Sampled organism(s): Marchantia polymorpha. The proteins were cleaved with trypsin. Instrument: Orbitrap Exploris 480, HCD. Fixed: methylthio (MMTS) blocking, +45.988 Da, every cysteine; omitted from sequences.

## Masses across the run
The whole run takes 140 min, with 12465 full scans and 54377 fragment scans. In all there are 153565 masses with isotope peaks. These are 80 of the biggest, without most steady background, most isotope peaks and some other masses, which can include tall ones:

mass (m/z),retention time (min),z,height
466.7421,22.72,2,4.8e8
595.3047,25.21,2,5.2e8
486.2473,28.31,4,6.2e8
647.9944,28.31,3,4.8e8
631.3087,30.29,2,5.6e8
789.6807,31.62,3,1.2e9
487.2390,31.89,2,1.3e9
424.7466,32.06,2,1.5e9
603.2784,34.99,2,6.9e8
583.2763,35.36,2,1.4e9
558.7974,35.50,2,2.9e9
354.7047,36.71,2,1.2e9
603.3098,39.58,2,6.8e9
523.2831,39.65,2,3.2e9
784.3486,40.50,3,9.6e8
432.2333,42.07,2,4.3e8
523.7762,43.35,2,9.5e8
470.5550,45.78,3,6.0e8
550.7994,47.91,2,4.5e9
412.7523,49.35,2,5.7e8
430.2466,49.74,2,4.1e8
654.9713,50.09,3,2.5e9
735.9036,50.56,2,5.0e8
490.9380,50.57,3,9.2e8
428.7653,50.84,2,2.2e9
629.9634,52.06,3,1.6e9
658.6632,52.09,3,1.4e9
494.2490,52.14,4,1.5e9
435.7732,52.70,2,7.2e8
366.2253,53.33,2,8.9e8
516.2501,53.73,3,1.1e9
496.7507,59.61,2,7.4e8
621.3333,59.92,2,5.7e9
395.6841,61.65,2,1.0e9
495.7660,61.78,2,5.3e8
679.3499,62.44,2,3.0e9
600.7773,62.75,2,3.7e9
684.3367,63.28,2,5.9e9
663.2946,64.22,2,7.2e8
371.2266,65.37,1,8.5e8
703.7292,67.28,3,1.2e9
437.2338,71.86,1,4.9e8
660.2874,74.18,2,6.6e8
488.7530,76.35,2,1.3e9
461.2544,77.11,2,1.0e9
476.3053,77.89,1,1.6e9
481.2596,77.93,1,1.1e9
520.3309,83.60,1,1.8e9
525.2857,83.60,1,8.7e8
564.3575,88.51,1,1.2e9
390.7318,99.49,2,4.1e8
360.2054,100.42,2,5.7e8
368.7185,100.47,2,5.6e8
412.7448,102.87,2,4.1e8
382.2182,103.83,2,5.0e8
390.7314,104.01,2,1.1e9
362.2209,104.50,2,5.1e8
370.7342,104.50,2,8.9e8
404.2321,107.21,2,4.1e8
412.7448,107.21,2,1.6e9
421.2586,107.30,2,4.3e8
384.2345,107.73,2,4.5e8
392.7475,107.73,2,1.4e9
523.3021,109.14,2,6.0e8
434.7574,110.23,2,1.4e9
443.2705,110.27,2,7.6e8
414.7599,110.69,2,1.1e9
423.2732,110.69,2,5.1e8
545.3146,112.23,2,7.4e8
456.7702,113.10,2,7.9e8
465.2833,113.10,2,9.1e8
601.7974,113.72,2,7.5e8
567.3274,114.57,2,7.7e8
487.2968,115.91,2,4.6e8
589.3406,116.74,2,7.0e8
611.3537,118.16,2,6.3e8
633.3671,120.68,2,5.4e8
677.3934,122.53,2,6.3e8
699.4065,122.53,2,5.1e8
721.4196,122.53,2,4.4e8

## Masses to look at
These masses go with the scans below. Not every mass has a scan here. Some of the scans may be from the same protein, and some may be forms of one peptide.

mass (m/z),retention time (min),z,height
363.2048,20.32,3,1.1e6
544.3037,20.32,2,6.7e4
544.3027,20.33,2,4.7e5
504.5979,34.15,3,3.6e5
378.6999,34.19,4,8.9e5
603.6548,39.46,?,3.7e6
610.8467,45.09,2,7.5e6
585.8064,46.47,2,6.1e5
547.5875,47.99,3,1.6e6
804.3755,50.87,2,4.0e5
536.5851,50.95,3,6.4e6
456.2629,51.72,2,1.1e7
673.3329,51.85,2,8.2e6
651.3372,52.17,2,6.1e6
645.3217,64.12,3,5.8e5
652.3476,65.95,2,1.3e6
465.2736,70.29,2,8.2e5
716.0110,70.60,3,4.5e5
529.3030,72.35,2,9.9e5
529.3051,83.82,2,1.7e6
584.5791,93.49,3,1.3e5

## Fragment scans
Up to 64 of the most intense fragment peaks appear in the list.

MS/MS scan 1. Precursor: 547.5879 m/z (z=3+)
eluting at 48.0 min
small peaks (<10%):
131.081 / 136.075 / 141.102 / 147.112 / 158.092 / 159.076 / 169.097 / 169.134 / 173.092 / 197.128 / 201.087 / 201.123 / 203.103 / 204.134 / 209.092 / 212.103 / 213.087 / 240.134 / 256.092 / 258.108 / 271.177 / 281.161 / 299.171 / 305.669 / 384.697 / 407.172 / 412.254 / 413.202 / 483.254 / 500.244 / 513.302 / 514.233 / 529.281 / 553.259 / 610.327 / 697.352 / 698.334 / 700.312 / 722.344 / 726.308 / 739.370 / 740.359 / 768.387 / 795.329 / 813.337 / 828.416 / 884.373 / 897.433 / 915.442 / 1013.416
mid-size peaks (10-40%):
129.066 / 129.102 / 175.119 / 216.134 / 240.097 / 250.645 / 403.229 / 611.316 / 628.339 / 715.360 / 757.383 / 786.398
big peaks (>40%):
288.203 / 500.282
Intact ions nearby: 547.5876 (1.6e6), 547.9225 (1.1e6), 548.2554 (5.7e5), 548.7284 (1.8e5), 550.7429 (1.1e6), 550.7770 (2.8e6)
Rank 1: SKT[Phospho]LTDSAEQPDLR
Probability correct: 70%
Other contenders: SKTLT[Phospho]DSAEQPDLR, 20%; S[Phospho]KTLTDSAEQPDLR, 5%
Explained peaks (first sequence):
131.081,internal SA-CO
158.092,y1-NH3
159.076,internal SA
173.092,internal AE-CO
175.119,y1
201.087,internal AE
213.087,internal PD
216.134,b2
240.097,internal EQ-H2O
250.645,y4++
258.108,internal EQ
271.177,y2-NH3
288.203,y2
299.171,b3-H3PO4
305.669,y5-H2O++
403.229,y3
407.172,b7++
412.254,b4-H3PO4
483.254,y4-NH3
500.282,y4
513.302,b5-H3PO4
610.327,y5-H2O
611.316,y5-NH3
628.339,y5
715.360,b7-H3PO4
726.308,b6
739.370,y6-H2O
740.359,y6-NH3
757.383,y6
786.398,b8-H3PO4
795.329,b7-H2O
813.337,b7
828.416,y7
884.373,b8
897.433,y8-H2O
1013.416,b9

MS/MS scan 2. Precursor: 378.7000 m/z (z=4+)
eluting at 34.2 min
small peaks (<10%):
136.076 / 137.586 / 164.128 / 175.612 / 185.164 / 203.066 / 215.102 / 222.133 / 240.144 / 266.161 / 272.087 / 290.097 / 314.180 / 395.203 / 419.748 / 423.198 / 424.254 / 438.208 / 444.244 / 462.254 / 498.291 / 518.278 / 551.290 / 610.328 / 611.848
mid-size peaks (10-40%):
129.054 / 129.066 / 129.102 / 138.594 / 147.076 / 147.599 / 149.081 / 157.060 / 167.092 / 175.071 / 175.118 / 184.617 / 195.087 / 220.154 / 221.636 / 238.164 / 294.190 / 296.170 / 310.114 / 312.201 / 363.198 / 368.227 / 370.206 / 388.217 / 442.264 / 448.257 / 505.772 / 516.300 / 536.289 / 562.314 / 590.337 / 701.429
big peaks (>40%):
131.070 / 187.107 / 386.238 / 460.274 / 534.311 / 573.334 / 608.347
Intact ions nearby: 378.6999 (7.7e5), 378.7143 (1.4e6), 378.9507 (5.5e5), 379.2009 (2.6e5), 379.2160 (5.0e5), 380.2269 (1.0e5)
Rank 1: SSDVLDGHKPITSR
Probability correct: 99%
Explained peaks:
147.076,a2
157.060,b2-H2O
175.071,b2
175.118,y1
272.087,b3-H2O
290.097,b3
310.114,internal DGH
363.198,y3
419.748,y7++
423.198,internal LDGH
438.208,internal DGHK
448.257,y8++
505.772,y9++
562.314,y10++
573.334,y5
611.848,y11++
701.429,y6

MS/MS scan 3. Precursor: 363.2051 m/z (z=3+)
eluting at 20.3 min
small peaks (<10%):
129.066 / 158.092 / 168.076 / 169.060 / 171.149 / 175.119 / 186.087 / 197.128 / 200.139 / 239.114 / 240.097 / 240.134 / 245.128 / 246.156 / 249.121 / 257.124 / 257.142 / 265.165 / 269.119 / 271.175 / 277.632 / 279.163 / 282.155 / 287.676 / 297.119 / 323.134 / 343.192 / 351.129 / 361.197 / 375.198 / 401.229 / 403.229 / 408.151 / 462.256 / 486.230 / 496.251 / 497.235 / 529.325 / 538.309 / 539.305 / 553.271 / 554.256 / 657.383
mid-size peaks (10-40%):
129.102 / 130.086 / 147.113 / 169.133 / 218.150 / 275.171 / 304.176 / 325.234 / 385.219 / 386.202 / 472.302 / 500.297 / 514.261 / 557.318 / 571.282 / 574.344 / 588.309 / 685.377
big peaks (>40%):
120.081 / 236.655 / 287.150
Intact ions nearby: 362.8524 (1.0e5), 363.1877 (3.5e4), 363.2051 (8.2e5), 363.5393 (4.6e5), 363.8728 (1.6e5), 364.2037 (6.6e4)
Rank 1: FRPVGQQGAK
Probability correct: 99%
Explained peaks:
120.081,imm F
129.066,internal GA
129.102,y1-H2O
130.086,y1-NH3
147.113,y1
158.092,internal GQ-CO
169.133,internal PV-CO
186.087,internal GQ
197.128,internal PV
200.139,y2-H2O
218.150,y2
257.124,internal QQ
275.171,y3
279.163,b5++
287.150,b2-NH3
304.176,b2
343.192,b6++
385.219,y4-H2O
386.202,y4-NH3
401.229,b3
403.229,y4
462.256,y9-NH3++
472.302,a4
500.297,b4
514.261,y5-NH3
529.325,a5
539.305,b5-H2O
557.318,b5
571.282,y6-NH3
588.309,y6
657.383,a6
685.377,b6

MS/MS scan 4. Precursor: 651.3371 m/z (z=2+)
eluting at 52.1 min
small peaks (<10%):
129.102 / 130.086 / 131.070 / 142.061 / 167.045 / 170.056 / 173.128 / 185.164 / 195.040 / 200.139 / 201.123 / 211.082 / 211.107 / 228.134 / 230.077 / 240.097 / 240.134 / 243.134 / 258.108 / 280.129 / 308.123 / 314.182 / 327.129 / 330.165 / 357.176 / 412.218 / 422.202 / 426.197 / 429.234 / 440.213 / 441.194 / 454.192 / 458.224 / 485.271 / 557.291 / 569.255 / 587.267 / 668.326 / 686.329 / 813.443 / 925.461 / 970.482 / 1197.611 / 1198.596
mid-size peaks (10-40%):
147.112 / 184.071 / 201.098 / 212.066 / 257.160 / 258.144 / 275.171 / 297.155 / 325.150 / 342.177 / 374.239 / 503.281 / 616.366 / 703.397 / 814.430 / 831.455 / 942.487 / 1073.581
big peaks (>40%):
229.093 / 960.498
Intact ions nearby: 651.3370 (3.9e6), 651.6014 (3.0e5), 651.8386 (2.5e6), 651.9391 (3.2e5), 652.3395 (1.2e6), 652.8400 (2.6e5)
Rank 1: NNIEQSIEVQK
Probability correct: 99%
Explained peaks:
129.102,y1-H2O
130.086,y1-NH3
147.112,y1
173.128,internal SI-CO
200.139,internal NI-CO
201.098,a2
201.123,internal SI
211.082,b2-H2O
212.066,b2-NH3
228.134,internal NI
229.093,b2
240.097,internal EQ-H2O
243.134,internal IE
257.160,y2-H2O
258.108,internal EQ
258.144,y2-NH3
275.171,y2
314.182,a3
325.150,b3-NH3
330.165,internal SIE
342.177,b3
357.176,internal NIE
374.239,y3
429.234,internal SIEV
454.192,b4-NH3
458.224,internal IEQS
485.271,y4-H2O
503.281,y4
616.366,y5
703.397,y6
813.443,y7-H2O
814.430,y7-NH3
831.455,y7
942.487,y8-H2O
960.498,y8
1073.581,y9

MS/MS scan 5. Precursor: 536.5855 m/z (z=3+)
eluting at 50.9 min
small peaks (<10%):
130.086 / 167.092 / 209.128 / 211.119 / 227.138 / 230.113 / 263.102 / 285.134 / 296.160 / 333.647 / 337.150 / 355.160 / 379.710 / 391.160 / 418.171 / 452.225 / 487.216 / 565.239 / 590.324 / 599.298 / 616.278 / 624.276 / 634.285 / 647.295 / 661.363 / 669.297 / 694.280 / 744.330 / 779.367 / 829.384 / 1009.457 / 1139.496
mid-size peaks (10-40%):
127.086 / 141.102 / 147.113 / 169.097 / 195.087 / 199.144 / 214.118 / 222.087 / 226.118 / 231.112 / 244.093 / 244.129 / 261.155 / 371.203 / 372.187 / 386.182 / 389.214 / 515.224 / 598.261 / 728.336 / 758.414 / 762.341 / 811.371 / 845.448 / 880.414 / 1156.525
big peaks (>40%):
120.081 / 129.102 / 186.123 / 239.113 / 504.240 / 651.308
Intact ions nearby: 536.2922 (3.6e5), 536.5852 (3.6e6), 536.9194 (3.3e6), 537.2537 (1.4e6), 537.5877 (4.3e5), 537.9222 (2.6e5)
Rank 1: NVTHFETQFDQNK
Probability correct: 99%
Explained peaks:
120.081,imm F
129.102,y1-H2O
130.086,y1-NH3
147.113,y1
186.123,a2
211.119,internal TH-CO
214.118,b2
230.113,internal TQ
239.113,internal TH
244.093,internal DQ
244.129,y2-NH3
261.155,y2
263.102,internal FD
285.134,internal HF
371.203,y3-H2O
372.187,y3-NH3
386.182,internal THF
389.214,y3
391.160,internal QFD
452.225,b4
487.216,y4-NH3
504.240,y4
515.224,internal THFE
599.298,b5
634.285,y5-NH3
647.295,y10++
651.308,y5
728.336,b6
762.341,y6-NH3
779.367,y6
811.371,b7-H2O
829.384,b7
880.414,y7
1009.457,y8
1139.496,y9-NH3
1156.525,y9

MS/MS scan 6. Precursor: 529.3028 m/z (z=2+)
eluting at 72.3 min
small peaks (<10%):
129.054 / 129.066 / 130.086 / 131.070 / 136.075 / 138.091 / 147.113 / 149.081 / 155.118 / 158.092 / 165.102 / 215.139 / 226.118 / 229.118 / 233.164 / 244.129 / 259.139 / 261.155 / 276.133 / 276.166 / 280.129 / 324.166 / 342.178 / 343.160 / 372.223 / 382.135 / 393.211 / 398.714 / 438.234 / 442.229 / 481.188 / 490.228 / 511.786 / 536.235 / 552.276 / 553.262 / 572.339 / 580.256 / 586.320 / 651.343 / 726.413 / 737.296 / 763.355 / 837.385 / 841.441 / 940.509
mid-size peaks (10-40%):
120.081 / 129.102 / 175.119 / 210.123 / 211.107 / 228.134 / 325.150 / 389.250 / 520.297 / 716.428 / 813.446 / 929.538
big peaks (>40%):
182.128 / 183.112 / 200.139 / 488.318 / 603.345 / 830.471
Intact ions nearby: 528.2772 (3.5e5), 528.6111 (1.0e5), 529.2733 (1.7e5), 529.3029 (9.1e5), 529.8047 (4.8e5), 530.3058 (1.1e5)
Rank 1: QVNLDVLTR
Probability correct: 99%
Explained peaks:
158.092,y1-NH3
175.119,y1
200.139,a2
210.123,b2-H2O
211.107,b2-NH3
215.139,internal LT
228.134,b2
229.118,internal LD
259.139,y2-NH3
276.166,y2
324.166,b3-H2O
325.150,b3-NH3
342.178,b3
343.160,internal NLD
372.223,y3-NH3
389.250,y3
438.234,b4-NH3
442.229,internal VNLD
488.318,y4
520.297,parent-H2O++
552.276,b5-H2O
553.262,b5-NH3
586.320,y5-NH3
603.345,y5
651.343,b6-H2O
716.428,y6
813.446,y7-NH3
830.471,y7
929.538,y8

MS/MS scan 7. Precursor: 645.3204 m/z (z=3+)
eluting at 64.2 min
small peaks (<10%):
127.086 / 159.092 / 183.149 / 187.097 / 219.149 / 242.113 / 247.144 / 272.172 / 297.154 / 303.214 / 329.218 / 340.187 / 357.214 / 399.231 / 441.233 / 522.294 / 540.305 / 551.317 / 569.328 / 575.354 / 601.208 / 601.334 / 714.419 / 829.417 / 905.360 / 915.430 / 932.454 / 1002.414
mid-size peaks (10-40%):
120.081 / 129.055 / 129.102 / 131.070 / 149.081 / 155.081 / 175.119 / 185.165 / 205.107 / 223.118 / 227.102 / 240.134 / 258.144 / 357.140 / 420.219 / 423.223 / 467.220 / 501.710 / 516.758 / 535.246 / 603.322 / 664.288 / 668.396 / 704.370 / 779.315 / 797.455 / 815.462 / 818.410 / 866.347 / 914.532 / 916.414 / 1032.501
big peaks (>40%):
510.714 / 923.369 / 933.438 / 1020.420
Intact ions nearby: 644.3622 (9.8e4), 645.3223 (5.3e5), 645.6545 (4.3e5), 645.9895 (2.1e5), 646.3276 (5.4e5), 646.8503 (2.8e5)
Rank 1: FVKPEITVPGSDEDTGSR
Probability correct: 99%
Explained peaks:
120.081,imm F
127.086,internal PG-CO
155.081,internal PG
175.119,y1
219.149,a2
227.102,internal PE
242.113,internal PGS
247.144,b2
340.187,internal PEI
357.140,internal PGSD
399.231,b7-H2O++
420.219,y4
441.233,internal PEIT
501.710,y10-H2O++
510.714,y10++
535.246,y5
540.305,internal PEITV
601.208,internal PGSDED
601.334,b5
664.288,y6
714.419,b6
779.315,y7
797.455,b7-H2O
815.462,b7
866.347,y8
905.360,y9-H2O
914.532,b8
923.369,y9
1002.414,y10-H2O
1020.420,y10

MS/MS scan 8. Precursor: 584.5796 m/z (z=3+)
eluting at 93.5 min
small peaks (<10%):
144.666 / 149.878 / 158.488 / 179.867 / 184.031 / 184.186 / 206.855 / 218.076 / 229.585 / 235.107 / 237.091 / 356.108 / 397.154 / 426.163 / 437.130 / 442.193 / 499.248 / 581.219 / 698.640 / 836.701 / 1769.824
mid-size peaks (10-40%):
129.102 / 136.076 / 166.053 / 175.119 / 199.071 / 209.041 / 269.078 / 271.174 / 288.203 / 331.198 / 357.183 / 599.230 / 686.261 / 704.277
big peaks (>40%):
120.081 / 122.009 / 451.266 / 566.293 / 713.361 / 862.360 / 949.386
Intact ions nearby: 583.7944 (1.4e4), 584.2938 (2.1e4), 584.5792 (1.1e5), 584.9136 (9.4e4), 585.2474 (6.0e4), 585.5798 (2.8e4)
Rank 1: EDEKDSVSCFDYLR
Probability correct: 99%
Explained peaks:
120.081,imm F
136.076,imm Y
175.119,y1
271.174,y2-NH3
288.203,y2
356.108,b3-H2O
357.183,y5++
426.163,internal FDY
451.266,y3
566.293,y4
599.230,b5-H2O
686.261,b6-H2O
704.277,b6
713.361,y5
862.360,y6
949.386,y7

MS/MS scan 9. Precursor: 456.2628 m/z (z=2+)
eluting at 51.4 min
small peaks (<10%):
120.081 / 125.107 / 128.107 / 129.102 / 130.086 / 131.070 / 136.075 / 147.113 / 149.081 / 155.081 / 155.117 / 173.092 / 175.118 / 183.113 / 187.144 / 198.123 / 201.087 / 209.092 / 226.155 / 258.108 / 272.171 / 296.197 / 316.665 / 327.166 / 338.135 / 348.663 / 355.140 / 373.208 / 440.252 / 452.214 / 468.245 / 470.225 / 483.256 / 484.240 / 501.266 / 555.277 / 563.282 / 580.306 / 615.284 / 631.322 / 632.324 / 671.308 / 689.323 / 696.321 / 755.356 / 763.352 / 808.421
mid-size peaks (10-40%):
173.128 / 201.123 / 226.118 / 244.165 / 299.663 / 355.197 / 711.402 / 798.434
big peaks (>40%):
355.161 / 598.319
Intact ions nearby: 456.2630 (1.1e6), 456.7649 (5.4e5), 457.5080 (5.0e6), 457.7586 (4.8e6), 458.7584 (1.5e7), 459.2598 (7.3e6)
Rank 1: LSIPQEPK
Probability correct: 99%
Explained peaks:
129.102,y1-H2O
130.086,y1-NH3
147.113,y1
173.128,a2
183.113,b2-H2O
198.123,internal PQ-CO
201.123,b2
226.118,internal PQ
226.155,y2-H2O
244.165,y2
258.108,internal QE
296.197,b3-H2O
299.663,y5++
355.161,internal PQE
355.197,y3-H2O
373.208,y3
452.214,internal PQEP
468.245,internal IPQE
483.256,y4-H2O
484.240,y4-NH3
501.266,y4
580.306,y5-H2O
598.319,y5
711.402,y6
798.434,y7

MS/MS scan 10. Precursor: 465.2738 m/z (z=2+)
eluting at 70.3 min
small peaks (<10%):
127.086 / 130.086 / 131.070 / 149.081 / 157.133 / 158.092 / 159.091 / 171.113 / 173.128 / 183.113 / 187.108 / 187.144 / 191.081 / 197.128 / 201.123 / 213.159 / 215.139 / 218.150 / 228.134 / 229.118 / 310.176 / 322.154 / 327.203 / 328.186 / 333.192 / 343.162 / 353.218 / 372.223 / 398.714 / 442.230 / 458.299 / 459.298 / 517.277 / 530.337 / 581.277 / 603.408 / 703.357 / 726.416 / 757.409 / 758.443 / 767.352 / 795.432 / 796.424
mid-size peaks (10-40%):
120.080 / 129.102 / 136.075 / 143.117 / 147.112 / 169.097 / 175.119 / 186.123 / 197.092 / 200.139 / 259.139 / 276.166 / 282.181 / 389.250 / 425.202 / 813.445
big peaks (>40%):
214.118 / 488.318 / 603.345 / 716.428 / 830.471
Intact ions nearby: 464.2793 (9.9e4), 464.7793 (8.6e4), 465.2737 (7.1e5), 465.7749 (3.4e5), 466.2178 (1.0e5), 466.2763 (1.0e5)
Relative to scan 6, this peptide measures about 128.06 Da lighter. Shared peaks include scan 6's y1, y2, y3, y4, y5, y6 and y7. Moved by the same mass: that scan's b3 to 214.118 (b2 here).
Rank 1: VNLDVLTR
Probability correct: 99%
Explained peaks:
158.092,y1-NH3
175.119,y1
186.123,a2
187.144,internal LT-CO
197.092,b2-NH3
197.128,internal LT-H2O
200.139,internal NL-CO
201.123,internal LD-CO
213.159,internal VL
214.118,b2
215.139,internal LT
228.134,internal NL
229.118,internal LD
259.139,y2-NH3
276.166,y2
310.176,b3-NH3
327.203,b3
328.186,internal LDV
343.162,internal NLD
372.223,y3-NH3
389.250,y3
425.202,b4-NH3
442.230,b4
488.318,y4
603.345,y5
716.428,y6
813.445,y7-NH3
830.471,y7

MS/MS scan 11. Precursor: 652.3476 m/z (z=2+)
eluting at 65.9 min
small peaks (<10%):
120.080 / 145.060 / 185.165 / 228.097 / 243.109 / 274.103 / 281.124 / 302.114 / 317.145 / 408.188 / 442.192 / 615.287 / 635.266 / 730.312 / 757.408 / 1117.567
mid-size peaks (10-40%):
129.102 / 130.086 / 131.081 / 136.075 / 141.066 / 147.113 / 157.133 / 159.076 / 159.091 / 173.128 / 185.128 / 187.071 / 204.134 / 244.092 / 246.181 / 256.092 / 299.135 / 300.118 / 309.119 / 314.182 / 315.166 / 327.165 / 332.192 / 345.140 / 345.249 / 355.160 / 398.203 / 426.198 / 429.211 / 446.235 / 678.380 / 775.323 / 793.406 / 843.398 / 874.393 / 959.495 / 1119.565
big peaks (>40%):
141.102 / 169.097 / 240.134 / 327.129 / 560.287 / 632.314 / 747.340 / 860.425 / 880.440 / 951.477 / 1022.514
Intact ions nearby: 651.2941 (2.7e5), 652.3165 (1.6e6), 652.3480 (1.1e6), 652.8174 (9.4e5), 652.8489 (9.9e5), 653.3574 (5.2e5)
Rank 1: IAPAASDGFEVVK
Probability correct: 99%
Explained peaks:
120.080,imm F
129.102,y1-H2O
130.086,y1-NH3
147.113,y1
157.133,a2
185.128,b2
240.134,internal APA
246.181,y2
256.092,internal ASD-H2O
274.103,internal ASD
327.165,internal PAAS
345.140,internal AASD
345.249,y3
442.192,internal PAASD
560.287,y11++
678.380,y6
793.406,y7
880.440,y8
951.477,y9
1022.514,y10
1119.565,y11

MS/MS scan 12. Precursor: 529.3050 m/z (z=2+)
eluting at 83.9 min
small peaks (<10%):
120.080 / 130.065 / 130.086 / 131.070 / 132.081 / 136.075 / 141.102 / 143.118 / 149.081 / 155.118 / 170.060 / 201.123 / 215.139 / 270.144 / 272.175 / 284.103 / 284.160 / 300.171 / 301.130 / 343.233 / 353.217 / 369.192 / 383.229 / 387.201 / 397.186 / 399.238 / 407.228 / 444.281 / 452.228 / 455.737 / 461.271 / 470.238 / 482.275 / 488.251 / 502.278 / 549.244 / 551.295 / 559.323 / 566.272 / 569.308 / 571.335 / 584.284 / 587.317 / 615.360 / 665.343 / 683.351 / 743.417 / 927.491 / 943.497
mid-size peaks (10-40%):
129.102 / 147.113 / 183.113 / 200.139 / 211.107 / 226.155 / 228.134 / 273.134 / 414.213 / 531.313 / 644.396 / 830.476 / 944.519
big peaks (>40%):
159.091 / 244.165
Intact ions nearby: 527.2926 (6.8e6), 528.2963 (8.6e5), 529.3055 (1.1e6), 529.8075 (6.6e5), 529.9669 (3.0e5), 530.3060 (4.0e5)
Rank 1: INWLSTVPK
Probability correct: 99%
Explained peaks:
129.102,y1-H2O
130.086,y1-NH3
147.113,y1
159.091,imm W
183.113,internal LS-H2O
200.139,a2
201.123,internal LS
211.107,b2-NH3
226.155,y2-H2O
228.134,b2
244.165,y2
272.175,internal WL-CO
273.134,internal NW-CO
300.171,internal WL
301.130,internal NW
343.233,y3
369.192,internal WLS-H2O
387.201,internal WLS
397.186,b3-NH3
407.228,y7-NH3++
414.213,b3
444.281,y4
488.251,internal WLST
531.313,y5
644.396,y6
830.476,y7
927.491,y8-NH3
944.519,y8
Further peaks fit a co-eluting peptide: RFPTLQAELAAAATK (3+), giving y5 461.271, b4 502.278, b5 615.360, b6 743.417, b8 943.497

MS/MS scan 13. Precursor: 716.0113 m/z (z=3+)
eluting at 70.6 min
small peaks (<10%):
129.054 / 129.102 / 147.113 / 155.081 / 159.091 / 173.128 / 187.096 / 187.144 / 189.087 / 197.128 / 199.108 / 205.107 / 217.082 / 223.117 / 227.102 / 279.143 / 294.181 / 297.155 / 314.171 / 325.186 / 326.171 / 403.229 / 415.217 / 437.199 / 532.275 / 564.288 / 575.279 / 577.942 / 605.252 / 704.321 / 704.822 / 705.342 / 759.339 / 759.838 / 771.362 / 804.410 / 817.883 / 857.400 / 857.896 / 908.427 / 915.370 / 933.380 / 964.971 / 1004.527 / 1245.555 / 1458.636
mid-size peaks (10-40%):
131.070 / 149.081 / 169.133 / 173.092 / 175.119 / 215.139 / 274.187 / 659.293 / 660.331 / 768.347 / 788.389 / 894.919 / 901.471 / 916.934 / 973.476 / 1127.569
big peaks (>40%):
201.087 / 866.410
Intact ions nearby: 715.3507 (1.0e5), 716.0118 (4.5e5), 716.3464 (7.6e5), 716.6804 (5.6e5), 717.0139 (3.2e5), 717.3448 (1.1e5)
Rank 1: AEITPVQEEPEIQQEEVR with a sodium ion in place of a proton (+21.982 Da); the site is not settled
Probability correct: 90%
Explained peaks:
169.133,internal PV-CO
173.092,a2
175.119,y1
187.144,internal IT-CO
197.128,internal PV
199.108,internal TP
201.087,b2
215.139,internal IT
227.102,internal EP
274.187,y2
314.171,b3
325.186,internal PVQ
403.229,y3
415.217,b4
532.275,y4
564.288,y9++
605.252,internal PVQE[Cation:Na]E
660.331,y5
704.321,y11++
704.822,y11++ M+1
759.339,y12-H2O++
759.838,y12-NH3++
768.347,y12++
771.362,y6-NH3
788.389,y6
817.883,y13++
857.400,y14-H2O++
857.896,y14-NH3++
866.410,y14++
901.471,y7
908.427,y15-NH3++
916.934,y15++
964.971,y16-NH3++
973.476,y16++
1127.569,y9
1245.555,b11

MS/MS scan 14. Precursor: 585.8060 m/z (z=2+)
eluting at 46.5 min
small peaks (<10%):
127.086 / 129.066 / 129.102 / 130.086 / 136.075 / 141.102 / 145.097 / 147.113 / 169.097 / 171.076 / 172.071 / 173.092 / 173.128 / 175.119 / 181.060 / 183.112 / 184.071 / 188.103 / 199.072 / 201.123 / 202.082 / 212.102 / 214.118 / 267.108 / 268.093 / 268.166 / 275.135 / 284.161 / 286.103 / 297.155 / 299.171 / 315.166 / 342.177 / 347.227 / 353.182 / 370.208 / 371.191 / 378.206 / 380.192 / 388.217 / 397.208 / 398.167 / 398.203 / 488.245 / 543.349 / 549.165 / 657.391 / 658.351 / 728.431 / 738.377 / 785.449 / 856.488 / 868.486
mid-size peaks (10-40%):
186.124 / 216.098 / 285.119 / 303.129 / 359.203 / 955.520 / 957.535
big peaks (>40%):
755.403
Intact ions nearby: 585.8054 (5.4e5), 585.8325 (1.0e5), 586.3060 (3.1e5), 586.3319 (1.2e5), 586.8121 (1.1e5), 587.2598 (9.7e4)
Rank 1: TNSLPAVEPSR
Probability correct: 99%
Explained peaks:
141.102,internal PA-CO
169.097,internal PA
173.128,internal SL-CO
175.119,y1
183.112,internal SL-H2O
184.071,internal NS-H2O
188.103,a2
199.072,b2-NH3
201.123,internal SL
202.082,internal NS
216.098,b2
268.166,internal PAV
275.135,a3
285.119,b3-H2O
286.103,b3-NH3
297.155,internal NSL-H2O
303.129,b3
315.166,internal NSL
342.177,y3-NH3
359.203,y3
378.206,y7++
397.208,internal PAVE
398.203,b4-H2O
488.245,y4
658.351,y6
738.377,y7-NH3
755.403,y7
868.486,y8
955.520,y9

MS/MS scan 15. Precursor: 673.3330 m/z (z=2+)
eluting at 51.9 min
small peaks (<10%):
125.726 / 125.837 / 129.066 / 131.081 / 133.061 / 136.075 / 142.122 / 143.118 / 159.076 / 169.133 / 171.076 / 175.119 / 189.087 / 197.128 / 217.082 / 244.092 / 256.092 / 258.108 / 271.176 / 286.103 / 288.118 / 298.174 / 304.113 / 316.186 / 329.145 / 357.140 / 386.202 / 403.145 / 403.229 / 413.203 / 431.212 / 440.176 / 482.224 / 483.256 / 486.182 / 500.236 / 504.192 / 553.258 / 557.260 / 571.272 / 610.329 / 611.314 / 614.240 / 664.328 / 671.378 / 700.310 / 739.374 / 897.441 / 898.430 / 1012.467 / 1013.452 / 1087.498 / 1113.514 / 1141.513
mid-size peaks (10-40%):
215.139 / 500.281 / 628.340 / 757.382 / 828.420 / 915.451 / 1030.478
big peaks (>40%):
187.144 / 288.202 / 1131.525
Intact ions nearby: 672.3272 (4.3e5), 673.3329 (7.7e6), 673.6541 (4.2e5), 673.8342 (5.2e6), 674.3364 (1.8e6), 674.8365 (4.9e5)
Rank 1: TLTDSAEQPDLR
Probability correct: 99%
Explained peaks:
131.081,internal SA-CO
159.076,internal SA
175.119,y1
187.144,a2
189.087,internal TD-CO
197.128,b2-H2O
215.139,b2
217.082,internal TD
258.108,internal EQ
271.176,y2-NH3
286.103,internal TDS-H2O
288.118,internal SAE
288.202,y2
298.174,b3-H2O
304.113,internal TDS
316.186,b3
329.145,internal AEQ
386.202,y3-NH3
403.145,internal DSAE
403.229,y3
413.203,b4-H2O
431.212,b4
483.256,y4-NH3
500.236,b5-H2O
500.281,y4
557.260,y10-H2O++
571.272,b6-H2O
610.329,y5-H2O
611.314,y5-NH3
628.340,y5
664.328,parent-H2O++
700.310,b7-H2O
739.374,y6-H2O
757.382,y6
828.420,y7
897.441,y8-H2O
898.430,y8-NH3
915.451,y8
1012.467,y9-H2O
1013.452,y9-NH3
1030.478,y9
1113.514,y10-H2O
1131.525,y10

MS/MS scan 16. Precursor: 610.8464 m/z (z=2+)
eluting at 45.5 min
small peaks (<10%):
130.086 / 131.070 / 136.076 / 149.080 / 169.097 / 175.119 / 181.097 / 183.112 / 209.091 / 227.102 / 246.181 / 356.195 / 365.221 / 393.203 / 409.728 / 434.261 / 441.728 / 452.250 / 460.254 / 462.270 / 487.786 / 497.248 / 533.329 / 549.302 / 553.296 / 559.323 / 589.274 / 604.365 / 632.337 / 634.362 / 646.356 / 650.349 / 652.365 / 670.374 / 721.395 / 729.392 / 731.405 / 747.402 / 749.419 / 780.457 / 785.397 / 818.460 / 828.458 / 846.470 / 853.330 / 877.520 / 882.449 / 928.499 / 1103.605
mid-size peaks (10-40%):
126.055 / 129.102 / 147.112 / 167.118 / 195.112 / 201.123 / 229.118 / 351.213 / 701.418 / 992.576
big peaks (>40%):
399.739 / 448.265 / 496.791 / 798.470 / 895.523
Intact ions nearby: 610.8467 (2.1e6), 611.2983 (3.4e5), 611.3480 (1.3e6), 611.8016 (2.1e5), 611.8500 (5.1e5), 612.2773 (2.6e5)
Rank 1: VEPPPPAVSTVK
Probability correct: 99%
Explained peaks:
129.102,y1-H2O
130.086,y1-NH3
147.112,y1
167.118,internal PP-CO
169.097,internal PA
195.112,internal PP
201.123,a2
209.091,internal EP-H2O
227.102,internal EP
229.118,b2
246.181,y2
351.213,y7++
399.739,y8++
434.261,y4
448.265,y9++
452.250,internal PPAVS
460.254,internal PPPPA
462.270,internal PPPAV
487.786,y10-H2O++
496.791,y10++
533.329,y5
549.302,internal PPPAVS
553.296,internal PPAVST
559.323,internal PPPPAV
604.365,y6
701.418,y7
780.457,y8-H2O
798.470,y8
877.520,y9-H2O
895.523,y9
992.576,y10
1103.605,y11-H2O

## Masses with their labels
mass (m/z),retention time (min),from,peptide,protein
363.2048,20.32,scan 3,FRPVGQQGAK,a variant or close relative of Eukaryotic translation initiation factor 3 subunit G (A0A176W9G2)
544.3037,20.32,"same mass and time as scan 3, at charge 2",FRPVGQQGAK,a variant or close relative of Eukaryotic translation initiation factor 3 subunit G (A0A176W9G2)
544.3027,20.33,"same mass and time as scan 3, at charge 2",FRPVGQQGAK,a variant or close relative of Eukaryotic translation initiation factor 3 subunit G (A0A176W9G2)
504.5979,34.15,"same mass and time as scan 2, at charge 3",SSDVLDGHKPITSR,Uncharacterized protein (A0A176W2S6)
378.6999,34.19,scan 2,SSDVLDGHKPITSR,Uncharacterized protein (A0A176W2S6)
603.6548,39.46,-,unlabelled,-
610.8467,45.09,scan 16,VEPPPPAVSTVK,Uncharacterized protein (A0A176W2S6)
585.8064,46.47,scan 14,TNSLPAVEPSR,Uncharacterized protein (A0A176W2S6)
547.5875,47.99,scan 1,SKT[Phospho]LTDSAEQPDLR (site uncertain),Uncharacterized protein (A0A176W2S6)
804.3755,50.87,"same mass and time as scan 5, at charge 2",NVTHFETQFDQNK,Uncharacterized protein (A0A176W2S6)
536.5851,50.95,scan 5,NVTHFETQFDQNK,Uncharacterized protein (A0A176W2S6)
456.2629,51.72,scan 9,LSIPQEPK,Uncharacterized protein (A0A176W2S6)
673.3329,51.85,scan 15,TLTDSAEQPDLR,Uncharacterized protein (A0A176W2S6)
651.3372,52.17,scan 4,NNIEQSIEVQK,Uncharacterized protein (A0A176W2S6)
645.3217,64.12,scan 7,FVKPEITVPGSDEDTGSR,Uncharacterized protein (A0A176W2S6)
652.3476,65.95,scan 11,IAPAASDGFEVVK,Uncharacterized protein (A0A176W2S6)
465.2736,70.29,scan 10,VNLDVLTR,Uncharacterized protein (A0A176W2S6)
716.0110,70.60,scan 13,AEITPVQEEPEIQQEEVR + a sodium ion in place of a proton (+21.982 Da) (site open),Uncharacterized protein (A0A176W2S6)
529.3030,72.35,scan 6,QVNLDVLTR,Uncharacterized protein (A0A176W2S6)
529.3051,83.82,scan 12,INWLSTVPK,Uncharacterized protein (A0A176W2S6)
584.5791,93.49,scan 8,EDEKDSVSCFDYLR,Uncharacterized protein (A0A176W2S6)

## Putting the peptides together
- Scans 1, 2, 4, 5, 6, 7, 8, 9, 10, 11, 12, 13, 14, 15 and 16: 15 peptides of Uncharacterized protein (AXG93_441s1190, A0A176W2S6). These scans cover residues 464-481, 661-674, 1000-1010, 1047-1060, 1116-1135, 1142-1159, 1167-1189, 1211-1219, 1536-1559 and 1714-1726 of its 1893 residues.